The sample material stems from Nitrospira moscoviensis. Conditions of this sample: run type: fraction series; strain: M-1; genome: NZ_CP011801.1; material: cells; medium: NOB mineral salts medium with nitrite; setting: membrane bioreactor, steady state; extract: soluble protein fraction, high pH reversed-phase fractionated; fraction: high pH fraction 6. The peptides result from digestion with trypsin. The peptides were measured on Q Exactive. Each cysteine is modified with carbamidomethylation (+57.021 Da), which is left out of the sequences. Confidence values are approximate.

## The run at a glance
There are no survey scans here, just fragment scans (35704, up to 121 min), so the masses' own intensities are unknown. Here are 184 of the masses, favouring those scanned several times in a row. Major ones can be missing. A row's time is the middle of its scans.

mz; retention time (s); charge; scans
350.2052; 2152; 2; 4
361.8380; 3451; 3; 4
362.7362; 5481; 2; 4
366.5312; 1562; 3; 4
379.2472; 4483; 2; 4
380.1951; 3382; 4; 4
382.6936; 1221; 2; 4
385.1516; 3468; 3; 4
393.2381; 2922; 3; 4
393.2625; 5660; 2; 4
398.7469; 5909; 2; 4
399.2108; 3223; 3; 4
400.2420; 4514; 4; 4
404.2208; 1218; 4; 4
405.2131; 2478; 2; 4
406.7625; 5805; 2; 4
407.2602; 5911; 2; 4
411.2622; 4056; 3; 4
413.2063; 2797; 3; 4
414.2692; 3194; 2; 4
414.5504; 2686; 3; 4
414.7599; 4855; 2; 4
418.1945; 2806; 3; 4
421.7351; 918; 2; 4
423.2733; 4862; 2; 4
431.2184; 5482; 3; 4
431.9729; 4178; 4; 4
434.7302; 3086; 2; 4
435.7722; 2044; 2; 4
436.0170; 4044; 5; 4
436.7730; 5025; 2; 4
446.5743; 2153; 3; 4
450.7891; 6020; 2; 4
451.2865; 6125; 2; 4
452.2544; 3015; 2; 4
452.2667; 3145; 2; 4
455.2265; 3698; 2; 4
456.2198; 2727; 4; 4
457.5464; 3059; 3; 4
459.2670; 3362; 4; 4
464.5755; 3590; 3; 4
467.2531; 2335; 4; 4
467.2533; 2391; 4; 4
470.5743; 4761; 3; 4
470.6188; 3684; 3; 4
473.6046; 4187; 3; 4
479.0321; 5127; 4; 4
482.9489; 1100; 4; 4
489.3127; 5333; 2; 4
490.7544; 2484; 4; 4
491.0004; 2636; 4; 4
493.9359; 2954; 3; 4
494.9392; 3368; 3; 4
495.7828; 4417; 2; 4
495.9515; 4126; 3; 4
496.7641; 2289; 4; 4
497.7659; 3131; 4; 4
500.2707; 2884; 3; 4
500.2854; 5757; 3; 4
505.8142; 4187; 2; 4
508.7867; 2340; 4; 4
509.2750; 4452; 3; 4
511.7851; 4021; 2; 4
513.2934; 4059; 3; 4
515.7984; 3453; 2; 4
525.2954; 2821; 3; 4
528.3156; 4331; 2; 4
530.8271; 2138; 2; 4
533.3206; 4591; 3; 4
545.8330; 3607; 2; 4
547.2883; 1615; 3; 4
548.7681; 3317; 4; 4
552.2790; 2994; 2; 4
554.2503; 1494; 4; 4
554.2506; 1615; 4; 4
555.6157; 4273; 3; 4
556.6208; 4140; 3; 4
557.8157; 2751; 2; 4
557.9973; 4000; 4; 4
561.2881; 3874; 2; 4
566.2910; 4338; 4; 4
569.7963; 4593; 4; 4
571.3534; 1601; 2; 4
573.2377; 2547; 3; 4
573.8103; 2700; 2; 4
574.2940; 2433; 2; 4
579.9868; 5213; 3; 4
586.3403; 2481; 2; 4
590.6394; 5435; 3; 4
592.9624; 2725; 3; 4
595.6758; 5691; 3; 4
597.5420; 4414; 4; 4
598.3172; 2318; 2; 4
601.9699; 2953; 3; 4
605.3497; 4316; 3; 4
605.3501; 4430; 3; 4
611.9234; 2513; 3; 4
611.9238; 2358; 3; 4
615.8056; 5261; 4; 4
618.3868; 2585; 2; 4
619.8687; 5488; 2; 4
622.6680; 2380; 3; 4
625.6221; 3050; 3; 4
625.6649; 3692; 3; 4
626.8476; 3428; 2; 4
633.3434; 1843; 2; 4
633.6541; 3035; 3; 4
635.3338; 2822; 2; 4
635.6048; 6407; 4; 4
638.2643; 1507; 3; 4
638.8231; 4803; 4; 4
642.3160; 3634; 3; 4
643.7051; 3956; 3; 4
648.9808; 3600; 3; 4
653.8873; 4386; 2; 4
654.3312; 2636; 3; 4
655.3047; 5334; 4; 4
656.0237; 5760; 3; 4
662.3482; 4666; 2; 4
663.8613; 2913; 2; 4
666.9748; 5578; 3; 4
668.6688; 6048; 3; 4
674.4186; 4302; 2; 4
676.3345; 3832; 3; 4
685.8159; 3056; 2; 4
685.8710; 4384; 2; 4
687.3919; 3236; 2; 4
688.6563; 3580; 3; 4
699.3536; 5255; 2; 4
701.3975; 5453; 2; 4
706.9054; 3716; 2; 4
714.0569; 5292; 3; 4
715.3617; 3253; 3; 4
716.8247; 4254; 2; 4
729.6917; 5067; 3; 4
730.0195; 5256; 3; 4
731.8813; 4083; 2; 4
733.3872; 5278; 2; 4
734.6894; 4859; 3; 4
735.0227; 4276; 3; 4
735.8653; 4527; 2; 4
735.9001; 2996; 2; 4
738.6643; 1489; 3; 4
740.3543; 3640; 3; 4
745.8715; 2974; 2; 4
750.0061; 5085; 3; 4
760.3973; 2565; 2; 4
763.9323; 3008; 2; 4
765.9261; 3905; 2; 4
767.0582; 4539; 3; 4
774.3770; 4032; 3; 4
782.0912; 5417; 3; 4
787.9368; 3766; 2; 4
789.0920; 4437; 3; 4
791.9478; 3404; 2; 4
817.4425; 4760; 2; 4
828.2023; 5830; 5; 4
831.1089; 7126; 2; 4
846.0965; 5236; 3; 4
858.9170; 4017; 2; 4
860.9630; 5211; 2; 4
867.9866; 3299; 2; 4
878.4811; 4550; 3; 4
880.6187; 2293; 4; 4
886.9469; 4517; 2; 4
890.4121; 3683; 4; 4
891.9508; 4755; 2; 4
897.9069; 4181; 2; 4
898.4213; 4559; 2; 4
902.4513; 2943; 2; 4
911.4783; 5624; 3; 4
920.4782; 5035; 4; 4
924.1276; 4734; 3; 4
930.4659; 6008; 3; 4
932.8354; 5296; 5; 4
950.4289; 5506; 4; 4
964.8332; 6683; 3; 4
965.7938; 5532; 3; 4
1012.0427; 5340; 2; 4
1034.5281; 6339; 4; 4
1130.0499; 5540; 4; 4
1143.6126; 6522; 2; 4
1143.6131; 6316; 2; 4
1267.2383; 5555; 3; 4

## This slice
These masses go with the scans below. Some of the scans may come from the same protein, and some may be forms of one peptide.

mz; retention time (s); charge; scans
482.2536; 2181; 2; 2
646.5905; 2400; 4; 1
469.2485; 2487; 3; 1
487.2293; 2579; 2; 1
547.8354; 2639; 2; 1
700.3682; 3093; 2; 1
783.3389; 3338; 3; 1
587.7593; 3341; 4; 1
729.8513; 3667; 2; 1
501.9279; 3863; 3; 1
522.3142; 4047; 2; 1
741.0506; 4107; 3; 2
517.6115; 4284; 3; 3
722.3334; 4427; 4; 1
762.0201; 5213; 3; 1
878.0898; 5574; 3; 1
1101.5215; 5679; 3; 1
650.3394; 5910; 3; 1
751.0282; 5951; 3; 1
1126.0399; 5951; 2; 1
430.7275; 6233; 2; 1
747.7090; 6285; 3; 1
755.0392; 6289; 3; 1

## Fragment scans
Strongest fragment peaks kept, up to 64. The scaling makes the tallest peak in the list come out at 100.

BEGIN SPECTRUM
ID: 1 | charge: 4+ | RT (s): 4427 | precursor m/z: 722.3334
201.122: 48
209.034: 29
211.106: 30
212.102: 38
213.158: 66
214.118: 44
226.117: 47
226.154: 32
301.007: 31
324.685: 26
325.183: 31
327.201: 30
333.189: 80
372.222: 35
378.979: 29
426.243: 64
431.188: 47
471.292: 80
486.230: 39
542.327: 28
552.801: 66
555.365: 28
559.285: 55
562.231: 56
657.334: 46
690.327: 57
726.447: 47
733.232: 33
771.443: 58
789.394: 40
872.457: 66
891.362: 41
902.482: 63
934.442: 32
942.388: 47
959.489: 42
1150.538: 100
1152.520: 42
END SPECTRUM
ID: LVKPEGFMVTCSCSHPVTEEDFWK with an M+3 precursor (highly likely, 90%)
Source protein: Ribosomal RNA large subunit methyltransferase I (rlmI, A0A0K2GG23)
Ion assignments:
213.158 → b2
333.189 → y2
431.188 → internal-PEGF
562.231 → internal-PEGFM
771.443 → b7
891.362 → y14²⁺
902.482 → b8
1150.538 → y9

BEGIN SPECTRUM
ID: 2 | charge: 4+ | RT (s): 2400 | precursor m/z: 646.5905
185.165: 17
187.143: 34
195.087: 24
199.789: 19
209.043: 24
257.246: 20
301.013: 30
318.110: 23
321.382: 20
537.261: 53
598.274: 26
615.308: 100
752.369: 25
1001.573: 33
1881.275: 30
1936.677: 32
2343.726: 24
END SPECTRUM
ID: unassigned

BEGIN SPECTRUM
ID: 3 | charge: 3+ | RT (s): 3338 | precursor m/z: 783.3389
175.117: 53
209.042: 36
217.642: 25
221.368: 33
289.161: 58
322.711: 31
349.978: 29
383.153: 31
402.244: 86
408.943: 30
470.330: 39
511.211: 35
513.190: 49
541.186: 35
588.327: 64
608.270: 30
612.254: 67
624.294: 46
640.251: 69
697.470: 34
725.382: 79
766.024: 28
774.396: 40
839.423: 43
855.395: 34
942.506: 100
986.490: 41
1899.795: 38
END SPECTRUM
ID: AGDCHVYTSNEQFNHWLNR (highly likely, 90%)
Source protein: Putative Amylo-alpha-1,6-glucosidase (NITMOv2_2514, A0A0K2GEB6)
Ion assignments:
175.117 → y1
289.161 → y2
402.244 → y3
541.186 → b5
588.327 → y4
612.254 → a6
640.251 → b6
725.382 → y5
839.423 → y6
986.490 → y7

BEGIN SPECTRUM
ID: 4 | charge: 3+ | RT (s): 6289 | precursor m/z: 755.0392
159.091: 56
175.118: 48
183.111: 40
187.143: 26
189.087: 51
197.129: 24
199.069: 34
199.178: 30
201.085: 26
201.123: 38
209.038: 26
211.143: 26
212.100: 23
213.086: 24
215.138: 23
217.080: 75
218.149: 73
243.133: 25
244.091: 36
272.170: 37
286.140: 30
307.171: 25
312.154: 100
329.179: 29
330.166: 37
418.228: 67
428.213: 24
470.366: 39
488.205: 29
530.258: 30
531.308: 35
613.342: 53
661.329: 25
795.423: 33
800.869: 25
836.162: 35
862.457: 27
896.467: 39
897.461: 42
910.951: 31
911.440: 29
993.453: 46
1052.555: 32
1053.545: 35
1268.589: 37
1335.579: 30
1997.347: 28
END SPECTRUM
ID: DTLIDGIDQFAGVTTYLAEAK with a sodium ion in place of a proton (+21.982 Da) (unlocalised) (highly likely, 90%)
Source protein: Peroxiredoxin family protein (NITMOv2_4518, A0A0K2GJU5)
Ion assignments:
187.143 → internal-TL-CO
189.087 → a2
197.129 → internal-TL-H2O
199.069 → b2-H2O
201.085 → internal-AE
201.123 → y2-NH3
215.138 → internal-TL
217.080 → b2
218.149 → y2
244.091 → internal-DQ
286.140 → internal-GID
312.154 → b3-H2O
329.179 → y3-H2O
330.166 → b3
418.228 → y4
531.308 → y5
795.423 → y7
896.467 → y8
910.951 → y17²⁺
993.453 → b9
1052.555 → y10
1268.589 → b12

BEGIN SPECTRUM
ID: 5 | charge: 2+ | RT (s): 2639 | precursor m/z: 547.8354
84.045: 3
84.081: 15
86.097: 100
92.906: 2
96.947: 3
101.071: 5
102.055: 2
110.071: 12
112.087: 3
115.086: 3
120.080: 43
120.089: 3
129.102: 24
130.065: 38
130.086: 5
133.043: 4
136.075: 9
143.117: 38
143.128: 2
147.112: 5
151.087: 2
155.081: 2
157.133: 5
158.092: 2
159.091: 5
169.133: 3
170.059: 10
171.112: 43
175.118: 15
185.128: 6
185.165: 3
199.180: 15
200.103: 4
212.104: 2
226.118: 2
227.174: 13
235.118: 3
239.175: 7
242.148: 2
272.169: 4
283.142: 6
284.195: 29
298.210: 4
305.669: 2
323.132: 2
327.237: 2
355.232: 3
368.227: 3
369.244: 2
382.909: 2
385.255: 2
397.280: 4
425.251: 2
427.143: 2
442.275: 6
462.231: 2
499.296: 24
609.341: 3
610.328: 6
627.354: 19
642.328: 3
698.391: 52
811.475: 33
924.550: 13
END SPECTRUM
ID: AVILAQGGPLR (almost certain, 99%)
Source protein: Transcriptional regulator, NifA subfamily, Fis Family (NITMOv2_4144, A0A0K2GHW8)
Ion assignments:
84.045 → imm. Q-NH3
86.097 → imm. L/I
101.071 → imm. Q
112.087 → imm. R-NH3
143.117 → a2
155.081 → internal-GP
157.133 → internal-LA-CO
158.092 → y1-NH3
171.112 → b2
175.118 → y1
185.128 → internal-LA
199.180 → internal-IL-CO
200.103 → internal-AQ
227.174 → internal-IL
284.195 → b3
298.210 → internal-ILA
305.669 → y6-NH3²⁺
368.227 → y3-NH3
385.255 → y3
397.280 → b4
425.251 → y4-NH3
442.275 → y4
499.296 → y5
610.328 → y6-NH3
627.354 → y6
698.391 → y7
811.475 → y8
924.550 → y9

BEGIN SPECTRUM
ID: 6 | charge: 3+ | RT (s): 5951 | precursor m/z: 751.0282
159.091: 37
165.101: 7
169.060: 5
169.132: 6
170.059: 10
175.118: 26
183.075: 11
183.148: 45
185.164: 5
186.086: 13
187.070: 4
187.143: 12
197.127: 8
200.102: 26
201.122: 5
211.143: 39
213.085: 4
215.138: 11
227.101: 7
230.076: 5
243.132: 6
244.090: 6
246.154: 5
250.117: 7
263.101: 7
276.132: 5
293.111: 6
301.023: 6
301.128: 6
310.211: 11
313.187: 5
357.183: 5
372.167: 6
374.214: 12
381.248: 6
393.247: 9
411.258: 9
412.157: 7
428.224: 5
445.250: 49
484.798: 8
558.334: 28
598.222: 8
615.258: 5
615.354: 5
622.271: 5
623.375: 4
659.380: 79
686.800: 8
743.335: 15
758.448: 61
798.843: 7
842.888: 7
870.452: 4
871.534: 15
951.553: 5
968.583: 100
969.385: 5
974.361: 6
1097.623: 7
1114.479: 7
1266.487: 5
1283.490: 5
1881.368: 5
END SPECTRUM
ID: ANWGGEFDNYEPLVTLAQAR (almost certain, 99%)
Source protein: Haem-binding uptake Tiki superfamily ChaN domain-containing protein (NITMOv2_0262, A0A0K2G6V1)
Ion assignments:
159.091 → imm. W
169.060 → b2-NH3
175.118 → y1
183.148 → internal-PL-CO
186.086 → b2
187.070 → internal-GE
187.143 → internal-TL-CO
197.127 → internal-TL-H2O
200.102 → internal-AQ
201.122 → internal-VT
211.143 → internal-PL
215.138 → internal-TL
227.101 → internal-EP
230.076 → internal-DN
244.090 → internal-GGE
246.154 → y2
263.101 → internal-FD
293.111 → internal-YE
301.128 → internal-NW
310.211 → internal-PLV
313.187 → internal-LAQ
357.183 → y3-NH3
372.167 → b3
374.214 → y3
411.258 → internal-PLVT
412.157 → b4-NH3
428.224 → y4-NH3
445.250 → y4
484.798 → y9²⁺
558.334 → y5
598.222 → b6-NH3
659.380 → y6
758.448 → y7
871.534 → y8
951.553 → y9-NH3
968.583 → y9
974.361 → b9-NH3
1097.623 → y10
1283.490 → b11

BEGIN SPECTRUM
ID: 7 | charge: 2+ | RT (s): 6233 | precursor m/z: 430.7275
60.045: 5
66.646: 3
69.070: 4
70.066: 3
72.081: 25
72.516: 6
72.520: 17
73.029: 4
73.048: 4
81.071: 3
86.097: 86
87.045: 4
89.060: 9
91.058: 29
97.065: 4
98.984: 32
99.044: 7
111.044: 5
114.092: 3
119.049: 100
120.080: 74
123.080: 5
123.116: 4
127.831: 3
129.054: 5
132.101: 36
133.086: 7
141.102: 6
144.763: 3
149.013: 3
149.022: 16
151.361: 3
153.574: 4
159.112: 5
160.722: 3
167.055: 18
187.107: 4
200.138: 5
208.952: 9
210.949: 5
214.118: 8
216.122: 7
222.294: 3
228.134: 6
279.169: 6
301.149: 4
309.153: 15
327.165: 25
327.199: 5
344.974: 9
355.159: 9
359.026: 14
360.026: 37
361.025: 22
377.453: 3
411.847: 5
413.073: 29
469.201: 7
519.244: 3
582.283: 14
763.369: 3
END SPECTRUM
ID: (pyro)-QGSVNLFI (almost certain, 99%)
Source protein: Peroxiredoxin family protein (NITMOv2_4518, A0A0K2GJU5)
Ion assignments:
60.045 → imm. S
72.081 → imm. V
86.097 → imm. L/I
114.092 → y1-H2O
120.080 → imm. F
132.101 → y1
279.169 → y2
301.149 → internal-SVN
327.165 → a4
327.199 → internal-VNL
355.159 → b4
469.201 → b5
582.283 → b6

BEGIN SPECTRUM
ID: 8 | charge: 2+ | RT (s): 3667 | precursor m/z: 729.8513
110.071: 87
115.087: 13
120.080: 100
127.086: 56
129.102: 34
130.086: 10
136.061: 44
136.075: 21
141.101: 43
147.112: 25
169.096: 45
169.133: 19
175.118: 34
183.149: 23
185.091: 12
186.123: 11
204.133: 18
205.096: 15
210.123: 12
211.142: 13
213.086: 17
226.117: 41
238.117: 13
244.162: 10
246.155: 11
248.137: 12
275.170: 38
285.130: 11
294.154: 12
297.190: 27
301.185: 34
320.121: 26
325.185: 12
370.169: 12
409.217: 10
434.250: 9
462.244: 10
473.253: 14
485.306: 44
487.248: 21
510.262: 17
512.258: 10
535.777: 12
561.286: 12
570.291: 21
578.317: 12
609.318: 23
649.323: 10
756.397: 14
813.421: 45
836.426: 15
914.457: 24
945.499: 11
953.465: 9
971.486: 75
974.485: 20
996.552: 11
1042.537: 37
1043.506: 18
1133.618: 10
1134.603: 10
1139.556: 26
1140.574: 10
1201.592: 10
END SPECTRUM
ID: FGDPAGTGFVTYAR (almost certain, 99%)
Source protein: Putative Amylo-alpha-1,6-glucosidase (NITMOv2_2514, A0A0K2GEB6)
Ion assignments:
120.080 → imm. F
136.075 → imm. Y
175.118 → y1
205.096 → b2
226.117 → internal-PAG
246.155 → y2
320.121 → b3
409.217 → y3
510.262 → y4
561.286 → y11-H2O²⁺
570.291 → y11²⁺
756.397 → y6
813.421 → y7
914.457 → y8
953.465 → y9-H2O
971.486 → y9
1042.537 → y10

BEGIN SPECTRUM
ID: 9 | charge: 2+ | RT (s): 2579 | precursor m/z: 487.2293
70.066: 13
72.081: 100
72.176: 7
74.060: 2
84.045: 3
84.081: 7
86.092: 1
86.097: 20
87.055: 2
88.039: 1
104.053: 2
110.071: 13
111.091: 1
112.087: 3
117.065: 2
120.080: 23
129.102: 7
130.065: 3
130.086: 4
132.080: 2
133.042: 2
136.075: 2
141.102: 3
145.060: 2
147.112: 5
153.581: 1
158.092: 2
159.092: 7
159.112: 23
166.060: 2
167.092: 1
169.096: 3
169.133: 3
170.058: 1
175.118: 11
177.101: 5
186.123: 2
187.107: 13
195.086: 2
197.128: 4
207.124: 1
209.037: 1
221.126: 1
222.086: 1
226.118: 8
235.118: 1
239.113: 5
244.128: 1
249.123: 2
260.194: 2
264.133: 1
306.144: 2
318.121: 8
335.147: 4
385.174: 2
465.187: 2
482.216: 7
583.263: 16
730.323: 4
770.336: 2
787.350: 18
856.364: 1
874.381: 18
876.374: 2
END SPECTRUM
ID: VSGFTFCR (almost certain, 99%)
Source protein: Glycosyltransferase 2-like domain-containing protein (NITMOv2_3522, A0A0K2GGF4)
Ion assignments:
72.081 → imm. V
74.060 → imm. T
112.087 → imm. R-NH3
117.065 → internal-SG-CO
120.080 → imm. F
133.042 → imm. C(cam)
145.060 → internal-SG
158.092 → y1-NH3
159.112 → a2
169.096 → b2-H2O
175.118 → y1
187.107 → b2
221.126 → internal-FT-CO
226.118 → b3-H2O
244.128 → b3
249.123 → internal-FT
306.144 → internal-GFT
318.121 → y2-NH3
335.147 → y2
385.174 → y6-H2O²⁺
465.187 → y3-NH3
482.216 → y3
583.263 → y4
730.323 → y5
787.350 → y6
856.364 → y7-H2O
874.381 → y7

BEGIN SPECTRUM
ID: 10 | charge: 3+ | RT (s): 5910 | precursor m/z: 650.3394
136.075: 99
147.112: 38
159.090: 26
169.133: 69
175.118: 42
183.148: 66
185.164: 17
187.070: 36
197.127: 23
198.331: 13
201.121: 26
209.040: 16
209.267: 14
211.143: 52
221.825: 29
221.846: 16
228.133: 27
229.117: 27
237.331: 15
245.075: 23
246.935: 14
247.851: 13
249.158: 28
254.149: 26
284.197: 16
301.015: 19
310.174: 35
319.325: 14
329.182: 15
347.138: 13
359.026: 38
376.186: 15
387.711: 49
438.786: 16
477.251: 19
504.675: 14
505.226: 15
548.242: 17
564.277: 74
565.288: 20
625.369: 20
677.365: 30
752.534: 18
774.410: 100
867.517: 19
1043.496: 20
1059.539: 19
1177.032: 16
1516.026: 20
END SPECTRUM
ID: GTLFLDEIGEVPLSMQAK with an M+1 precursor (highly likely, 90%)
Source protein: Transcriptional regulator, NifA subfamily, Fis Family (NITMOv2_4144, A0A0K2GHW8)
Ion assignments:
147.112 → y1
201.121 → y2-NH3
254.149 → b3-H2O
329.182 → y3-NH3
347.138 → internal-SMQ
376.186 → internal-FLD
387.711 → y7²⁺
477.251 → y4
505.226 → internal-FLDE
564.277 → y5
677.365 → y6
774.410 → y7
1059.539 → y10

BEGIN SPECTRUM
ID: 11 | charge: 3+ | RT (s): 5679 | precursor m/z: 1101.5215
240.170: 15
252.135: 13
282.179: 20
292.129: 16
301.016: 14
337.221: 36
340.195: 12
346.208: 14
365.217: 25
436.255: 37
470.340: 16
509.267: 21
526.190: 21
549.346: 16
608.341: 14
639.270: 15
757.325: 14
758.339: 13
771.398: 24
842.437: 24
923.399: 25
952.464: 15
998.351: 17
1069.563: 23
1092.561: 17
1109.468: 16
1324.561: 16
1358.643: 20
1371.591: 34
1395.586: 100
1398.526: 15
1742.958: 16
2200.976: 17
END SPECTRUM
ID: DSHDAIFHADGSAAPGPIALCEVQAYVYQAK with an M+1 precursor (highly likely, 90%)
Source protein: Putative Amylo-alpha-1,6-glucosidase (NITMOv2_2514, A0A0K2GEB6)
Ion assignments:
252.135 → internal-PGP
282.179 → internal-PIA
292.129 → internal-YQ
346.208 → y3
365.217 → internal-PGPI
436.255 → internal-PGPIA
509.267 → y4
526.190 → b5
608.341 → y5
639.270 → b6
771.398 → y6
842.437 → y7
923.399 → b8
1069.563 → y9
1109.468 → b10
1324.561 → b13
1358.643 → y11
1395.586 → b14

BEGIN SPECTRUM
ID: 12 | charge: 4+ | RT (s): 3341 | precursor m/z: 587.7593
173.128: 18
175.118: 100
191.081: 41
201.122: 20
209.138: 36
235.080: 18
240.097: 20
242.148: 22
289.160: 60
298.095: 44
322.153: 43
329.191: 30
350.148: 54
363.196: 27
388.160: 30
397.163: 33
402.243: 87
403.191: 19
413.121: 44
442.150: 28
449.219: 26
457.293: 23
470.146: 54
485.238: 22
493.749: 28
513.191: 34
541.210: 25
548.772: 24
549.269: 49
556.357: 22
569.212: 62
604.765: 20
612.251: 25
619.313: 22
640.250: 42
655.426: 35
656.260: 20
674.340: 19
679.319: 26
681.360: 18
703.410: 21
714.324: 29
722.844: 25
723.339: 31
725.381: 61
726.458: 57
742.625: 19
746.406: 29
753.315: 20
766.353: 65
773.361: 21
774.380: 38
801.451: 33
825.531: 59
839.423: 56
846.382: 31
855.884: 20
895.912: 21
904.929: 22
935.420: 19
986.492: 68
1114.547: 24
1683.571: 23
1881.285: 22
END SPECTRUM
Same neutral mass as scan 3, in a different charge state and at about the same time. Shared peaks include scan 3's b6, y1, y2, y3, y5, y6 and y7.
ID: AGDCHVYTSNEQFNHWLNR (almost certain, 99%)
Source protein: Putative Amylo-alpha-1,6-glucosidase (NITMOv2_2514, A0A0K2GEB6)
Ion assignments:
175.118 → y1
289.160 → y2
363.196 → y5²⁺
397.163 → internal-CHV
402.243 → y3
413.121 → internal-DCH
470.146 → internal-GDCH
485.238 → y7-NH3²⁺
493.749 → y7²⁺
549.269 → y8-NH3²⁺
612.251 → a6
640.250 → b6
679.319 → y10²⁺
714.324 → y11-NH3²⁺
725.381 → y5
773.361 → y12²⁺
839.423 → y6
846.382 → y13-NH3²⁺
895.912 → y14-NH3²⁺
986.492 → y7
1114.547 → y8

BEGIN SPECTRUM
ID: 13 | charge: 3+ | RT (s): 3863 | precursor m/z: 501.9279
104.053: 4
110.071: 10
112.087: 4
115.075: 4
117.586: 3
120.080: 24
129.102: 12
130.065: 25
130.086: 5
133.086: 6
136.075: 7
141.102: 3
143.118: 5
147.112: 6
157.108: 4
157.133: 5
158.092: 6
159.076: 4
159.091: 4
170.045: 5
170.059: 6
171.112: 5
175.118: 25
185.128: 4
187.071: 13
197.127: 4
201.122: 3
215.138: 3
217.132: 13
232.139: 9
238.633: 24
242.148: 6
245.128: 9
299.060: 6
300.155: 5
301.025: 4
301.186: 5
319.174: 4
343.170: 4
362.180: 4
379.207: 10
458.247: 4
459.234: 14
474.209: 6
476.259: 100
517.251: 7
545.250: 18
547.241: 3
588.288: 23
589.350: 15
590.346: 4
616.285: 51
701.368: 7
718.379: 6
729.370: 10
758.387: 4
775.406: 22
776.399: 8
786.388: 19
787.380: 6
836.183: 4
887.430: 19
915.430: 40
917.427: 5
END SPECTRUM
ID: RGEMAALGEIPFGR (almost certain, 99%)
Source protein: Putative Amylo-alpha-1,6-glucosidase (NITMOv2_2514, A0A0K2GEB6)
Ion assignments:
104.053 → imm. M
112.087 → imm. R-NH3
120.080 → imm. F
143.118 → internal-LG-CO
157.108 → y1-H2O
157.133 → internal-AL-CO
158.092 → y1-NH3
159.076 → internal-GE-CO
171.112 → internal-LG
175.118 → y1
185.128 → internal-AL
187.071 → internal-GE
217.132 → internal-PF-CO
232.139 → y2
238.633 → y4²⁺
242.148 → internal-ALG
245.128 → internal-PF
300.155 → internal-LGE
343.170 → b3
362.180 → y3-NH3
379.207 → y3
458.247 → y4-H2O
459.234 → y4-NH3
474.209 → b4
476.259 → y4
517.251 → a5
545.250 → b5
588.288 → a6
616.285 → b6
718.379 → y6
729.370 → b7
758.387 → y7-NH3
775.406 → y7
786.388 → b8
887.430 → a9
915.430 → b9

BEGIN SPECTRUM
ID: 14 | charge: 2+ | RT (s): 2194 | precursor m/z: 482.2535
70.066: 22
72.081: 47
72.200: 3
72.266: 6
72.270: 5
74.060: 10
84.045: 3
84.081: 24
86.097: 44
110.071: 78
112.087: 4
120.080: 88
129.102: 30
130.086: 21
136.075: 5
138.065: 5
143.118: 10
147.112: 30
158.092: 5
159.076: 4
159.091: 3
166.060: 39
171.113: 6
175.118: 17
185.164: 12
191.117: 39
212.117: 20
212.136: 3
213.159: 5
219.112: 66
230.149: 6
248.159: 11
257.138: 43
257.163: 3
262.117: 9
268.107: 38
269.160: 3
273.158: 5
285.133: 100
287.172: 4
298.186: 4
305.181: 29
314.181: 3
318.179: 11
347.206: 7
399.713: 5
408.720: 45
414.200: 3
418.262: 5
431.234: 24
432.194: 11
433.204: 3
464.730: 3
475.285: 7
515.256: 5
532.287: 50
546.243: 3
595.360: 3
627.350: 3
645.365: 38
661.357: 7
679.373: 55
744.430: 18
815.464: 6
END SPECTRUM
ID: FHFGGIGTK (almost certain, 99%)
Source protein: Peroxiredoxin family protein (NITMOv2_4518, A0A0K2GJU5)
Ion assignments:
74.060 → imm. T
84.081 → imm. K-NH3
86.097 → imm. L/I
110.071 → imm. H
120.080 → imm. F
129.102 → y1-H2O
130.086 → y1-NH3
143.118 → internal-GI-CO
147.112 → y1
159.076 → internal-GT
171.113 → internal-GI
230.149 → y2-H2O
248.159 → y2
257.138 → a2
262.117 → internal-FGG
285.133 → b2
287.172 → y3-H2O
305.181 → y3
399.713 → y8-H2O²⁺
408.720 → y8²⁺
418.262 → y4
475.285 → y5
546.243 → b5
661.357 → y7-H2O
679.373 → y7
Further peaks fit a co-eluting peptide: FAVLTGAGAR (2+), giving y1 175.118, b2 219.112, b3 318.179, y5 431.234, y7 645.365, y8 744.430, y9 815.464

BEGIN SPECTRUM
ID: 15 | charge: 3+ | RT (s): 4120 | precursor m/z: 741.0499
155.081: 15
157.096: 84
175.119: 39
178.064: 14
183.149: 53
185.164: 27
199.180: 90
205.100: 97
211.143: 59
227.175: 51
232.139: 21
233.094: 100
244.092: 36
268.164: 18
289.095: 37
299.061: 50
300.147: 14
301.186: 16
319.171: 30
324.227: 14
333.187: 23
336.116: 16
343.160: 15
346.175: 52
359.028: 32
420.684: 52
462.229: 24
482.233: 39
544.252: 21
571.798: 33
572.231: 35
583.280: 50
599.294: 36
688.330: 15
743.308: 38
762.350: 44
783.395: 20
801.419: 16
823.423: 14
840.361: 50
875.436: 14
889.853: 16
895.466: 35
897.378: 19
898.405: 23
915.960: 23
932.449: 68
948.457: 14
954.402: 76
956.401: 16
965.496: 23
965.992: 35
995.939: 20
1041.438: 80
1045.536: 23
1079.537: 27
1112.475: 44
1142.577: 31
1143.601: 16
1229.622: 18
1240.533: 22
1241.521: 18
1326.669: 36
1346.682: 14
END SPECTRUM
ID: YGDVHPILPSPLGLYHEGTR (almost certain, 99%)
Source protein: Putative Amylo-alpha-1,6-glucosidase (NITMOv2_2514, A0A0K2GEB6)
Ion assignments:
175.119 → y1
268.164 → internal-PLG
300.147 → y5²⁺
324.227 → internal-PIL
333.187 → y3
336.116 → b3
462.229 → y4
571.798 → y10²⁺
599.294 → y5
762.350 → y6
875.436 → y7
895.466 → b8
932.449 → y8
1045.536 → y9
1079.537 → b10
1142.577 → y10
1229.622 → y11
1326.669 → y12

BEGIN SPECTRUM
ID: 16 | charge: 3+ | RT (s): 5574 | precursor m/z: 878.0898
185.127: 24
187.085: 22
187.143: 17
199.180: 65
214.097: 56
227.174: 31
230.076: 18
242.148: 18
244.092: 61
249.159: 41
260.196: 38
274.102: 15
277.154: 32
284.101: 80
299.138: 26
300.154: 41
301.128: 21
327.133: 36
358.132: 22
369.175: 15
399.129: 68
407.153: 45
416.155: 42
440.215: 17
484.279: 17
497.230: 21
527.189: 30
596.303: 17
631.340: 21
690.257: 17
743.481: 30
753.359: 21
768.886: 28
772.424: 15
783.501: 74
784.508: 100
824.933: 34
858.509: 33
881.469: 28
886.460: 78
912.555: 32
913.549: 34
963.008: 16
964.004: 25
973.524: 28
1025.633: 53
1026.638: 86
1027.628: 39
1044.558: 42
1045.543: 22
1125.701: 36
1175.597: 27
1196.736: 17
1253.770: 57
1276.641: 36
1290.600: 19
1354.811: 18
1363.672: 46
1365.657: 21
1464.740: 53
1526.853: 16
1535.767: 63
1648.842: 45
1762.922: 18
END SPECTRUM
ID: WNDQYYILATSTMADDRVEVLK with an M+1 precursor (highly likely, 95%)
Source protein: Putative Amylo-alpha-1,6-glucosidase (NITMOv2_2514, A0A0K2GEB6)
Ion assignments:
260.196 → y2
284.101 → b2-NH3
301.128 → b2
358.132 → internal-NDQ
399.129 → b3-NH3
407.153 → internal-DQY
416.155 → b3
440.215 → internal-YYI
527.189 → b4-NH3
690.257 → b5-NH3
743.481 → y6
824.933 → y15²⁺
858.509 → y7
881.469 → y16²⁺
963.008 → y17²⁺
973.524 → y8
1044.558 → y9
1175.597 → y10
1276.641 → y11
1363.672 → y12
1464.740 → y13
1535.767 → y14
1648.842 → y15

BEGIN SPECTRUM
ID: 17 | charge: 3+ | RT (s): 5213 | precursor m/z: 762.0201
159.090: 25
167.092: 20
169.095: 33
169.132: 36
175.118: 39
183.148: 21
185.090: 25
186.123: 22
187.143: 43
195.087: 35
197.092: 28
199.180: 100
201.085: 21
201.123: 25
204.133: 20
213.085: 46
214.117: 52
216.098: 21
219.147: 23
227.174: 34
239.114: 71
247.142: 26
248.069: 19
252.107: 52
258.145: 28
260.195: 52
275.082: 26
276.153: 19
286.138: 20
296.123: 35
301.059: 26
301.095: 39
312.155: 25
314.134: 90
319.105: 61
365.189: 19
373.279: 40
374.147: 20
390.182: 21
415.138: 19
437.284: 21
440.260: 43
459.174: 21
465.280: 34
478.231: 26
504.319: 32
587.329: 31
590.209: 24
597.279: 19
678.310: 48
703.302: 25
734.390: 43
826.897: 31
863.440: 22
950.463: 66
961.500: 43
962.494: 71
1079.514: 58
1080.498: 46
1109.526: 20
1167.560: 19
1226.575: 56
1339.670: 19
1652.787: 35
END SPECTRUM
ID: VNCSAVPDTLFESEFFGHVK with an M+1 precursor (highly likely, 90%)
Source protein: Transcriptional regulator, NifA subfamily, Fis Family (NITMOv2_4144, A0A0K2GHW8)
Ion assignments:
186.123 → a2
197.092 → b2-NH3
214.117 → b2
258.145 → internal-SAV
296.123 → internal-PDT-H2O
301.095 → internal-CSA-H2O
312.155 → internal-VPD
314.134 → internal-PDT
319.105 → internal-CSA
374.147 → b3
440.260 → y4
587.329 → y5
734.390 → y6
826.897 → y14²⁺
863.440 → y7
950.463 → y8
1079.514 → y9
1226.575 → y10
1339.670 → y11
1652.787 → y14

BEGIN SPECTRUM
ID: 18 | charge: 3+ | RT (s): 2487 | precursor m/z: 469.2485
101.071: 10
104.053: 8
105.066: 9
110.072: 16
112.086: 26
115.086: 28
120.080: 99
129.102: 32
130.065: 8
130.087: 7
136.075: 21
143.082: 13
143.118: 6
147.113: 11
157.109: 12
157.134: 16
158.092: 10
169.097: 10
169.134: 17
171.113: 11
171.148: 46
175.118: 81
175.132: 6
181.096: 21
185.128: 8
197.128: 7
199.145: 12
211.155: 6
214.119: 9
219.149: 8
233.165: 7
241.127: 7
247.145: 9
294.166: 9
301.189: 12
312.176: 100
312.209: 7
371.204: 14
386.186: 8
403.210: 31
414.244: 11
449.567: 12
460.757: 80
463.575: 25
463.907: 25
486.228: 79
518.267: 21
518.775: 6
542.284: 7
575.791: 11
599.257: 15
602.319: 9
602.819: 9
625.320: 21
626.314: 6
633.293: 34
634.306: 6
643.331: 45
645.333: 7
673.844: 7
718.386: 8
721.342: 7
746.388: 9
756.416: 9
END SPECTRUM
ID: RVDDFLTRPMR (almost certain, 99%)
Source protein: ParB-like N-terminal domain-containing protein (NITMOv2_0036, A0A0K2G6C6)
Ion assignments:
104.053 → imm. M
112.086 → imm. R-NH3
120.080 → b2-NH3²⁺
157.109 → y1-H2O
158.092 → y1-NH3
175.118 → y1
371.204 → b3
386.186 → y3-NH3
403.210 → y3
460.757 → y7²⁺
463.575 → precursor-NH3³⁺
463.907 → precursor-NH3³⁺ isotope
486.228 → b4
518.267 → y8²⁺
542.284 → y4-NH3
575.791 → y9²⁺
625.320 → y10²⁺
633.293 → b5
643.331 → y5-NH3
718.386 → a6
746.388 → b6
756.416 → y6-NH3

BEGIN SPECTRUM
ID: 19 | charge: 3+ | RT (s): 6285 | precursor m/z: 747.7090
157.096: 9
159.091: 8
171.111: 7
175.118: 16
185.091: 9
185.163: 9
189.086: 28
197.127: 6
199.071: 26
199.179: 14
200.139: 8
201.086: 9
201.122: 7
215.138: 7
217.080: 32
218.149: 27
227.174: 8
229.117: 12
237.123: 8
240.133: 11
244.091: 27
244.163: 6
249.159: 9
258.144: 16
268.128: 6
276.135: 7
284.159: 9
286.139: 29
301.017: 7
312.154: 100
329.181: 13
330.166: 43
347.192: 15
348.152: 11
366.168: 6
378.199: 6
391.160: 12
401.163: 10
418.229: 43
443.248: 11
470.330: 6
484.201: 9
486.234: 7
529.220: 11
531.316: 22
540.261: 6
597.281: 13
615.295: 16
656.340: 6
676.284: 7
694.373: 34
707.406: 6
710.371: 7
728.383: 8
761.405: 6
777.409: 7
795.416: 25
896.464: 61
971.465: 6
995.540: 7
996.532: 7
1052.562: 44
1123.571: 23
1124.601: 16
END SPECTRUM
Against scan 4, the neutral mass is about 21.99 Da lighter. Shared peaks include that scan's b2, b3, y2, y4, y5, y7, y8 and y10. Shifted by that mass: that scan's b9 to 971.465.
ID: DTLIDGIDQFAGVTTYLAEAK (almost certain, 99%)
Source protein: Peroxiredoxin family protein (NITMOv2_4518, A0A0K2GJU5)
Ion assignments:
157.096 → internal-GV
171.111 → internal-GI
189.086 → a2
197.127 → internal-TL-H2O
199.071 → b2-H2O
199.179 → internal-LI-CO
200.139 → y2-H2O
201.086 → internal-AE
201.122 → y2-NH3
215.138 → internal-TL
217.080 → b2
218.149 → y2
227.174 → internal-LI
229.117 → internal-ID
240.133 → internal-GVT-H2O
244.091 → internal-DQ
258.144 → internal-GVT
276.135 → internal-QF
286.139 → internal-IDG
312.154 → b3-H2O
329.181 → y3-H2O
330.166 → b3
347.192 → y3
348.152 → internal-TTY-H2O
366.168 → internal-TTY
378.199 → internal-TYL
391.160 → internal-DQF
401.163 → internal-DGID
418.229 → y4
443.248 → b4
531.316 → y5
540.261 → b5-H2O
597.281 → b6-H2O
615.295 → b6
694.373 → y6
710.371 → b7-H2O
728.383 → b7
777.409 → y7-H2O
795.416 → y7
896.464 → y8
971.465 → b9
995.540 → y9
1052.562 → y10

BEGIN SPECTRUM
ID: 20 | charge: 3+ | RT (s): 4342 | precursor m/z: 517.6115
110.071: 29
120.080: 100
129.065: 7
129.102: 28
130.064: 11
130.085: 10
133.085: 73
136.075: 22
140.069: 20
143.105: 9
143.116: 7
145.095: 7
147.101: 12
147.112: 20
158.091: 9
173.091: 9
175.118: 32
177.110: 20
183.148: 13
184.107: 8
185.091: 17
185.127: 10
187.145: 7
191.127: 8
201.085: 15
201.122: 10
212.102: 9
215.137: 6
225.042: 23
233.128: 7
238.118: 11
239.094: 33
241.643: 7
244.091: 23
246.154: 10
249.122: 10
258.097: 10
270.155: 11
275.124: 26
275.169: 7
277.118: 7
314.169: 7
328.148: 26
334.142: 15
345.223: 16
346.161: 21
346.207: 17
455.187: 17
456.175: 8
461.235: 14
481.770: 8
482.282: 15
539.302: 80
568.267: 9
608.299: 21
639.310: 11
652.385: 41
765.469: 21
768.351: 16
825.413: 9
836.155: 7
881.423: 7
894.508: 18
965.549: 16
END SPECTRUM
ID: QTAGDLAELLGHVAR (almost certain, 99%)
Source protein: Putative Amylo-alpha-1,6-glucosidase (NITMOv2_2514, A0A0K2GEB6)
Ion assignments:
110.071 → imm. H
158.091 → y1-NH3
175.118 → y1
212.102 → b2-H2O
233.128 → y4-NH3²⁺
241.643 → y4²⁺
244.091 → internal-AGD
246.154 → y2
270.155 → y5²⁺
314.169 → internal-LAE
345.223 → y3
455.187 → b5-H2O
456.175 → b5-NH3
482.282 → y4
539.302 → y5
568.267 → b6-H2O
639.310 → b7-H2O
652.385 → y6
765.469 → y7
768.351 → b8-H2O
881.423 → b9-H2O
894.508 → y8
965.549 → y9

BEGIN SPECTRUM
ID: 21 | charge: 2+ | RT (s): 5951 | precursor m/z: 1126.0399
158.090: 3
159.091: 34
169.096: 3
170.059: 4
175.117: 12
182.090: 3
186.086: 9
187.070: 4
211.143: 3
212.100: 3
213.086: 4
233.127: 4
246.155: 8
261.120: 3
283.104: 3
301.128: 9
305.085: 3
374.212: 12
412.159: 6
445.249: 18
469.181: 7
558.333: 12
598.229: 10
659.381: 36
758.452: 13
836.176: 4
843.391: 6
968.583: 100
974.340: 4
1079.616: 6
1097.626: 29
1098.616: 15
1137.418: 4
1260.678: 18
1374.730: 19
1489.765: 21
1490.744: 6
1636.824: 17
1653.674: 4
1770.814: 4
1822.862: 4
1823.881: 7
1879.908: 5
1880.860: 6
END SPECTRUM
The same neutral mass as scan 6, at another charge and at about the same time. Recurring here: scan 6's y2, y3, y4, y5, y6, y7, y9 and y10.
ID: ANWGGEFDNYEPLVTLAQAR (almost certain, 99%)
Source protein: Haem-binding uptake Tiki superfamily ChaN domain-containing protein (NITMOv2_0262, A0A0K2G6V1)
Ion assignments:
158.090 → a2
159.091 → imm. W
175.117 → y1
186.086 → b2
187.070 → internal-GE
211.143 → internal-PL
246.155 → y2
301.128 → internal-NW
374.212 → y3
412.159 → b4-NH3
445.249 → y4
469.181 → b5-NH3
558.333 → y5
659.381 → y6
758.452 → y7
968.583 → y9
1079.616 → y10-H2O
1097.626 → y10
1137.418 → b10-NH3
1260.678 → y11
1374.730 → y12
1489.765 → y13
1636.824 → y14
1879.908 → y17

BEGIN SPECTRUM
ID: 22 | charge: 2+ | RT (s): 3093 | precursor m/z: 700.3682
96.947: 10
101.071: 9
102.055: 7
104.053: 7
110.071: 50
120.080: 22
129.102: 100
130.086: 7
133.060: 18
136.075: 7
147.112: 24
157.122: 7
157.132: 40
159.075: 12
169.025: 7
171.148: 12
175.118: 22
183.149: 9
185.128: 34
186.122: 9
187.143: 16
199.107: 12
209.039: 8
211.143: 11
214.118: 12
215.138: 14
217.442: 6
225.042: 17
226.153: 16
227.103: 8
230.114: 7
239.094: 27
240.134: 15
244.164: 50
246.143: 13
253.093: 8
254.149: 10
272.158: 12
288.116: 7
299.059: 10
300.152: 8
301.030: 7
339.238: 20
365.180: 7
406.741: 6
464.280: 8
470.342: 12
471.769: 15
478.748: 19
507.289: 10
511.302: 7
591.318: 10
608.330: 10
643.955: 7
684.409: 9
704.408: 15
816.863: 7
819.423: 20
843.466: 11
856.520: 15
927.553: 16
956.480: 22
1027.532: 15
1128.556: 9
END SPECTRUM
ID: ASLTAHDLALMTR (almost certain, 99%)
Source protein: General secretion pathway protein F (gspF, A0A0K2GC48)
Ion assignments:
104.053 → imm. M
110.071 → imm. H
159.075 → b2
175.118 → y1
244.164 → a3
254.149 → b3-H2O
272.158 → b3
300.152 → internal-DLA
478.748 → y8²⁺
591.318 → y5
704.408 → y6
819.423 → y7
956.480 → y8
1027.532 → y9
1128.556 → y10

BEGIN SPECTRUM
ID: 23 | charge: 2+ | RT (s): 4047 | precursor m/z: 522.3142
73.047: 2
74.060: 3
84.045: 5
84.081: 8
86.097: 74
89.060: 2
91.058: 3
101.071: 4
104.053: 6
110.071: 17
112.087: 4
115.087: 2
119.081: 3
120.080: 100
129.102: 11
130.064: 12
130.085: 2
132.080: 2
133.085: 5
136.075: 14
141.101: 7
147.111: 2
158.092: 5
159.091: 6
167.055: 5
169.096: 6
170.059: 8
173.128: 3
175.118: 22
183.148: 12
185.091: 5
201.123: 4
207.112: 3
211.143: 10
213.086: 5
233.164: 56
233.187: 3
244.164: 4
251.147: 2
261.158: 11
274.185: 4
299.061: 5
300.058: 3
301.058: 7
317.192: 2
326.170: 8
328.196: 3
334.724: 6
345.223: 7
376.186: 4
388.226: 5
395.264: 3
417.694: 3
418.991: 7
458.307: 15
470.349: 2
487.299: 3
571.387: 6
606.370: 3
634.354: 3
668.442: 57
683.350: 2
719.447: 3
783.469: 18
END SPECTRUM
ID: FLDPIIAVR (almost certain, 99%)
Source protein: ParB-like N-terminal domain-containing protein (NITMOv2_0036, A0A0K2G6C6)
Ion assignments:
86.097 → imm. L/I
112.087 → imm. R-NH3
120.080 → imm. F
158.092 → y1-NH3
175.118 → y1
183.148 → internal-PI-CO
185.091 → internal-DP-CO
211.143 → internal-PI
213.086 → internal-DP
233.164 → a2
261.158 → b2
274.185 → y2
326.170 → internal-LDP
328.196 → y3-NH3
334.724 → y6²⁺
345.223 → y3
376.186 → b3
395.264 → internal-PIIA
458.307 → y4
571.387 → y5
668.442 → y6
783.469 → y7

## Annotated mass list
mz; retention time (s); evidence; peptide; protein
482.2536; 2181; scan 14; FHFGGIGTK; Peroxiredoxin family protein (A0A0K2GJU5)
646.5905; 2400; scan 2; not assigned; -
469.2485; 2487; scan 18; RVDDFLTRPMR; ParB-like N-terminal domain-containing protein (A0A0K2G6C6)
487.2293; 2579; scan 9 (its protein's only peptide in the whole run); VSGFTFCR; Glycosyltransferase 2-like domain-containing protein (A0A0K2GGF4) (rests on one peptide)
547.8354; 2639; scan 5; AVILAQGGPLR; Transcriptional regulator, NifA subfamily, Fis Family (A0A0K2GHW8)
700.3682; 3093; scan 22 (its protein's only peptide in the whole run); ASLTAHDLALMTR; gspF (rests on one peptide)
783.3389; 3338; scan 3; AGDCHVYTSNEQFNHWLNR; Putative Amylo-alpha-1,6-glucosidase (A0A0K2GEB6)
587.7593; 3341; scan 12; AGDCHVYTSNEQFNHWLNR; Putative Amylo-alpha-1,6-glucosidase (A0A0K2GEB6)
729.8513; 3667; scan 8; FGDPAGTGFVTYAR; Putative Amylo-alpha-1,6-glucosidase (A0A0K2GEB6)
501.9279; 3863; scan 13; RGEMAALGEIPFGR; Putative Amylo-alpha-1,6-glucosidase (A0A0K2GEB6)
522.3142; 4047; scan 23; FLDPIIAVR; ParB-like N-terminal domain-containing protein (A0A0K2G6C6)
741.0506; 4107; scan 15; YGDVHPILPSPLGLYHEGTR; Putative Amylo-alpha-1,6-glucosidase (A0A0K2GEB6)
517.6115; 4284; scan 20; QTAGDLAELLGHVAR; Putative Amylo-alpha-1,6-glucosidase (A0A0K2GEB6)
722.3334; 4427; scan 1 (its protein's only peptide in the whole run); LVKPEGFMVTCSCSHPVTEEDFWK with an M+3 precursor; rlmI (rests on one peptide)
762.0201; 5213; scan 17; VNCSAVPDTLFESEFFGHVK with an M+1 precursor; Transcriptional regulator, NifA subfamily, Fis Family (A0A0K2GHW8)
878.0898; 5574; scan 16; WNDQYYILATSTMADDRVEVLK with an M+1 precursor; Putative Amylo-alpha-1,6-glucosidase (A0A0K2GEB6)
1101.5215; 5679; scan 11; DSHDAIFHADGSAAPGPIALCEVQAYVYQAK with an M+1 precursor; Putative Amylo-alpha-1,6-glucosidase (A0A0K2GEB6)
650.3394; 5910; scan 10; GTLFLDEIGEVPLSMQAK with an M+1 precursor; Transcriptional regulator, NifA subfamily, Fis Family (A0A0K2GHW8)
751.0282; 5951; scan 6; ANWGGEFDNYEPLVTLAQAR; Haem-binding uptake Tiki superfamily ChaN domain-containing protein (A0A0K2G6V1)
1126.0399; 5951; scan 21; ANWGGEFDNYEPLVTLAQAR; Haem-binding uptake Tiki superfamily ChaN domain-containing protein (A0A0K2G6V1)
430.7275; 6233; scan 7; (pyro)-QGSVNLFI; Peroxiredoxin family protein (A0A0K2GJU5)
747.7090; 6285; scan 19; DTLIDGIDQFAGVTTYLAEAK; Peroxiredoxin family protein (A0A0K2GJU5)
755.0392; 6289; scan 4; DTLIDGIDQFAGVTTYLAEAK plus a sodium ion in place of a proton (+21.982 Da), site not determined; Peroxiredoxin family protein (A0A0K2GJU5)

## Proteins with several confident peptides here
- Scans 3, 8, 11, 12, 13, 15, 16 and 20: 7 peptides of Putative Amylo-alpha-1,6-glucosidase (NITMOv2_2514, A0A0K2GEB6). These scans cover residues 7-28, 39-58, 253-271, 351-364, 409-422 and 435-480 of its 722 residues.
- Scans 4, 7, 14 and 19: 3 peptides of Peroxiredoxin family protein (NITMOv2_4518, A0A0K2GJU5). These scans cover residues 97-105 and 148-176 of its 176 residues.
- Scans 5, 10 and 17: 3 peptides of Transcriptional regulator, NifA subfamily, Fis Family (NITMOv2_4144, A0A0K2GHW8). These scans cover residues 268-287, 307-324 and 440-450 of its 531 residues.
- Scans 18 and 23: 2 peptides of ParB-like N-terminal domain-containing protein (NITMOv2_0036, A0A0K2G6C6). These scans cover residues 104-112 and 225-235 of its 330 residues.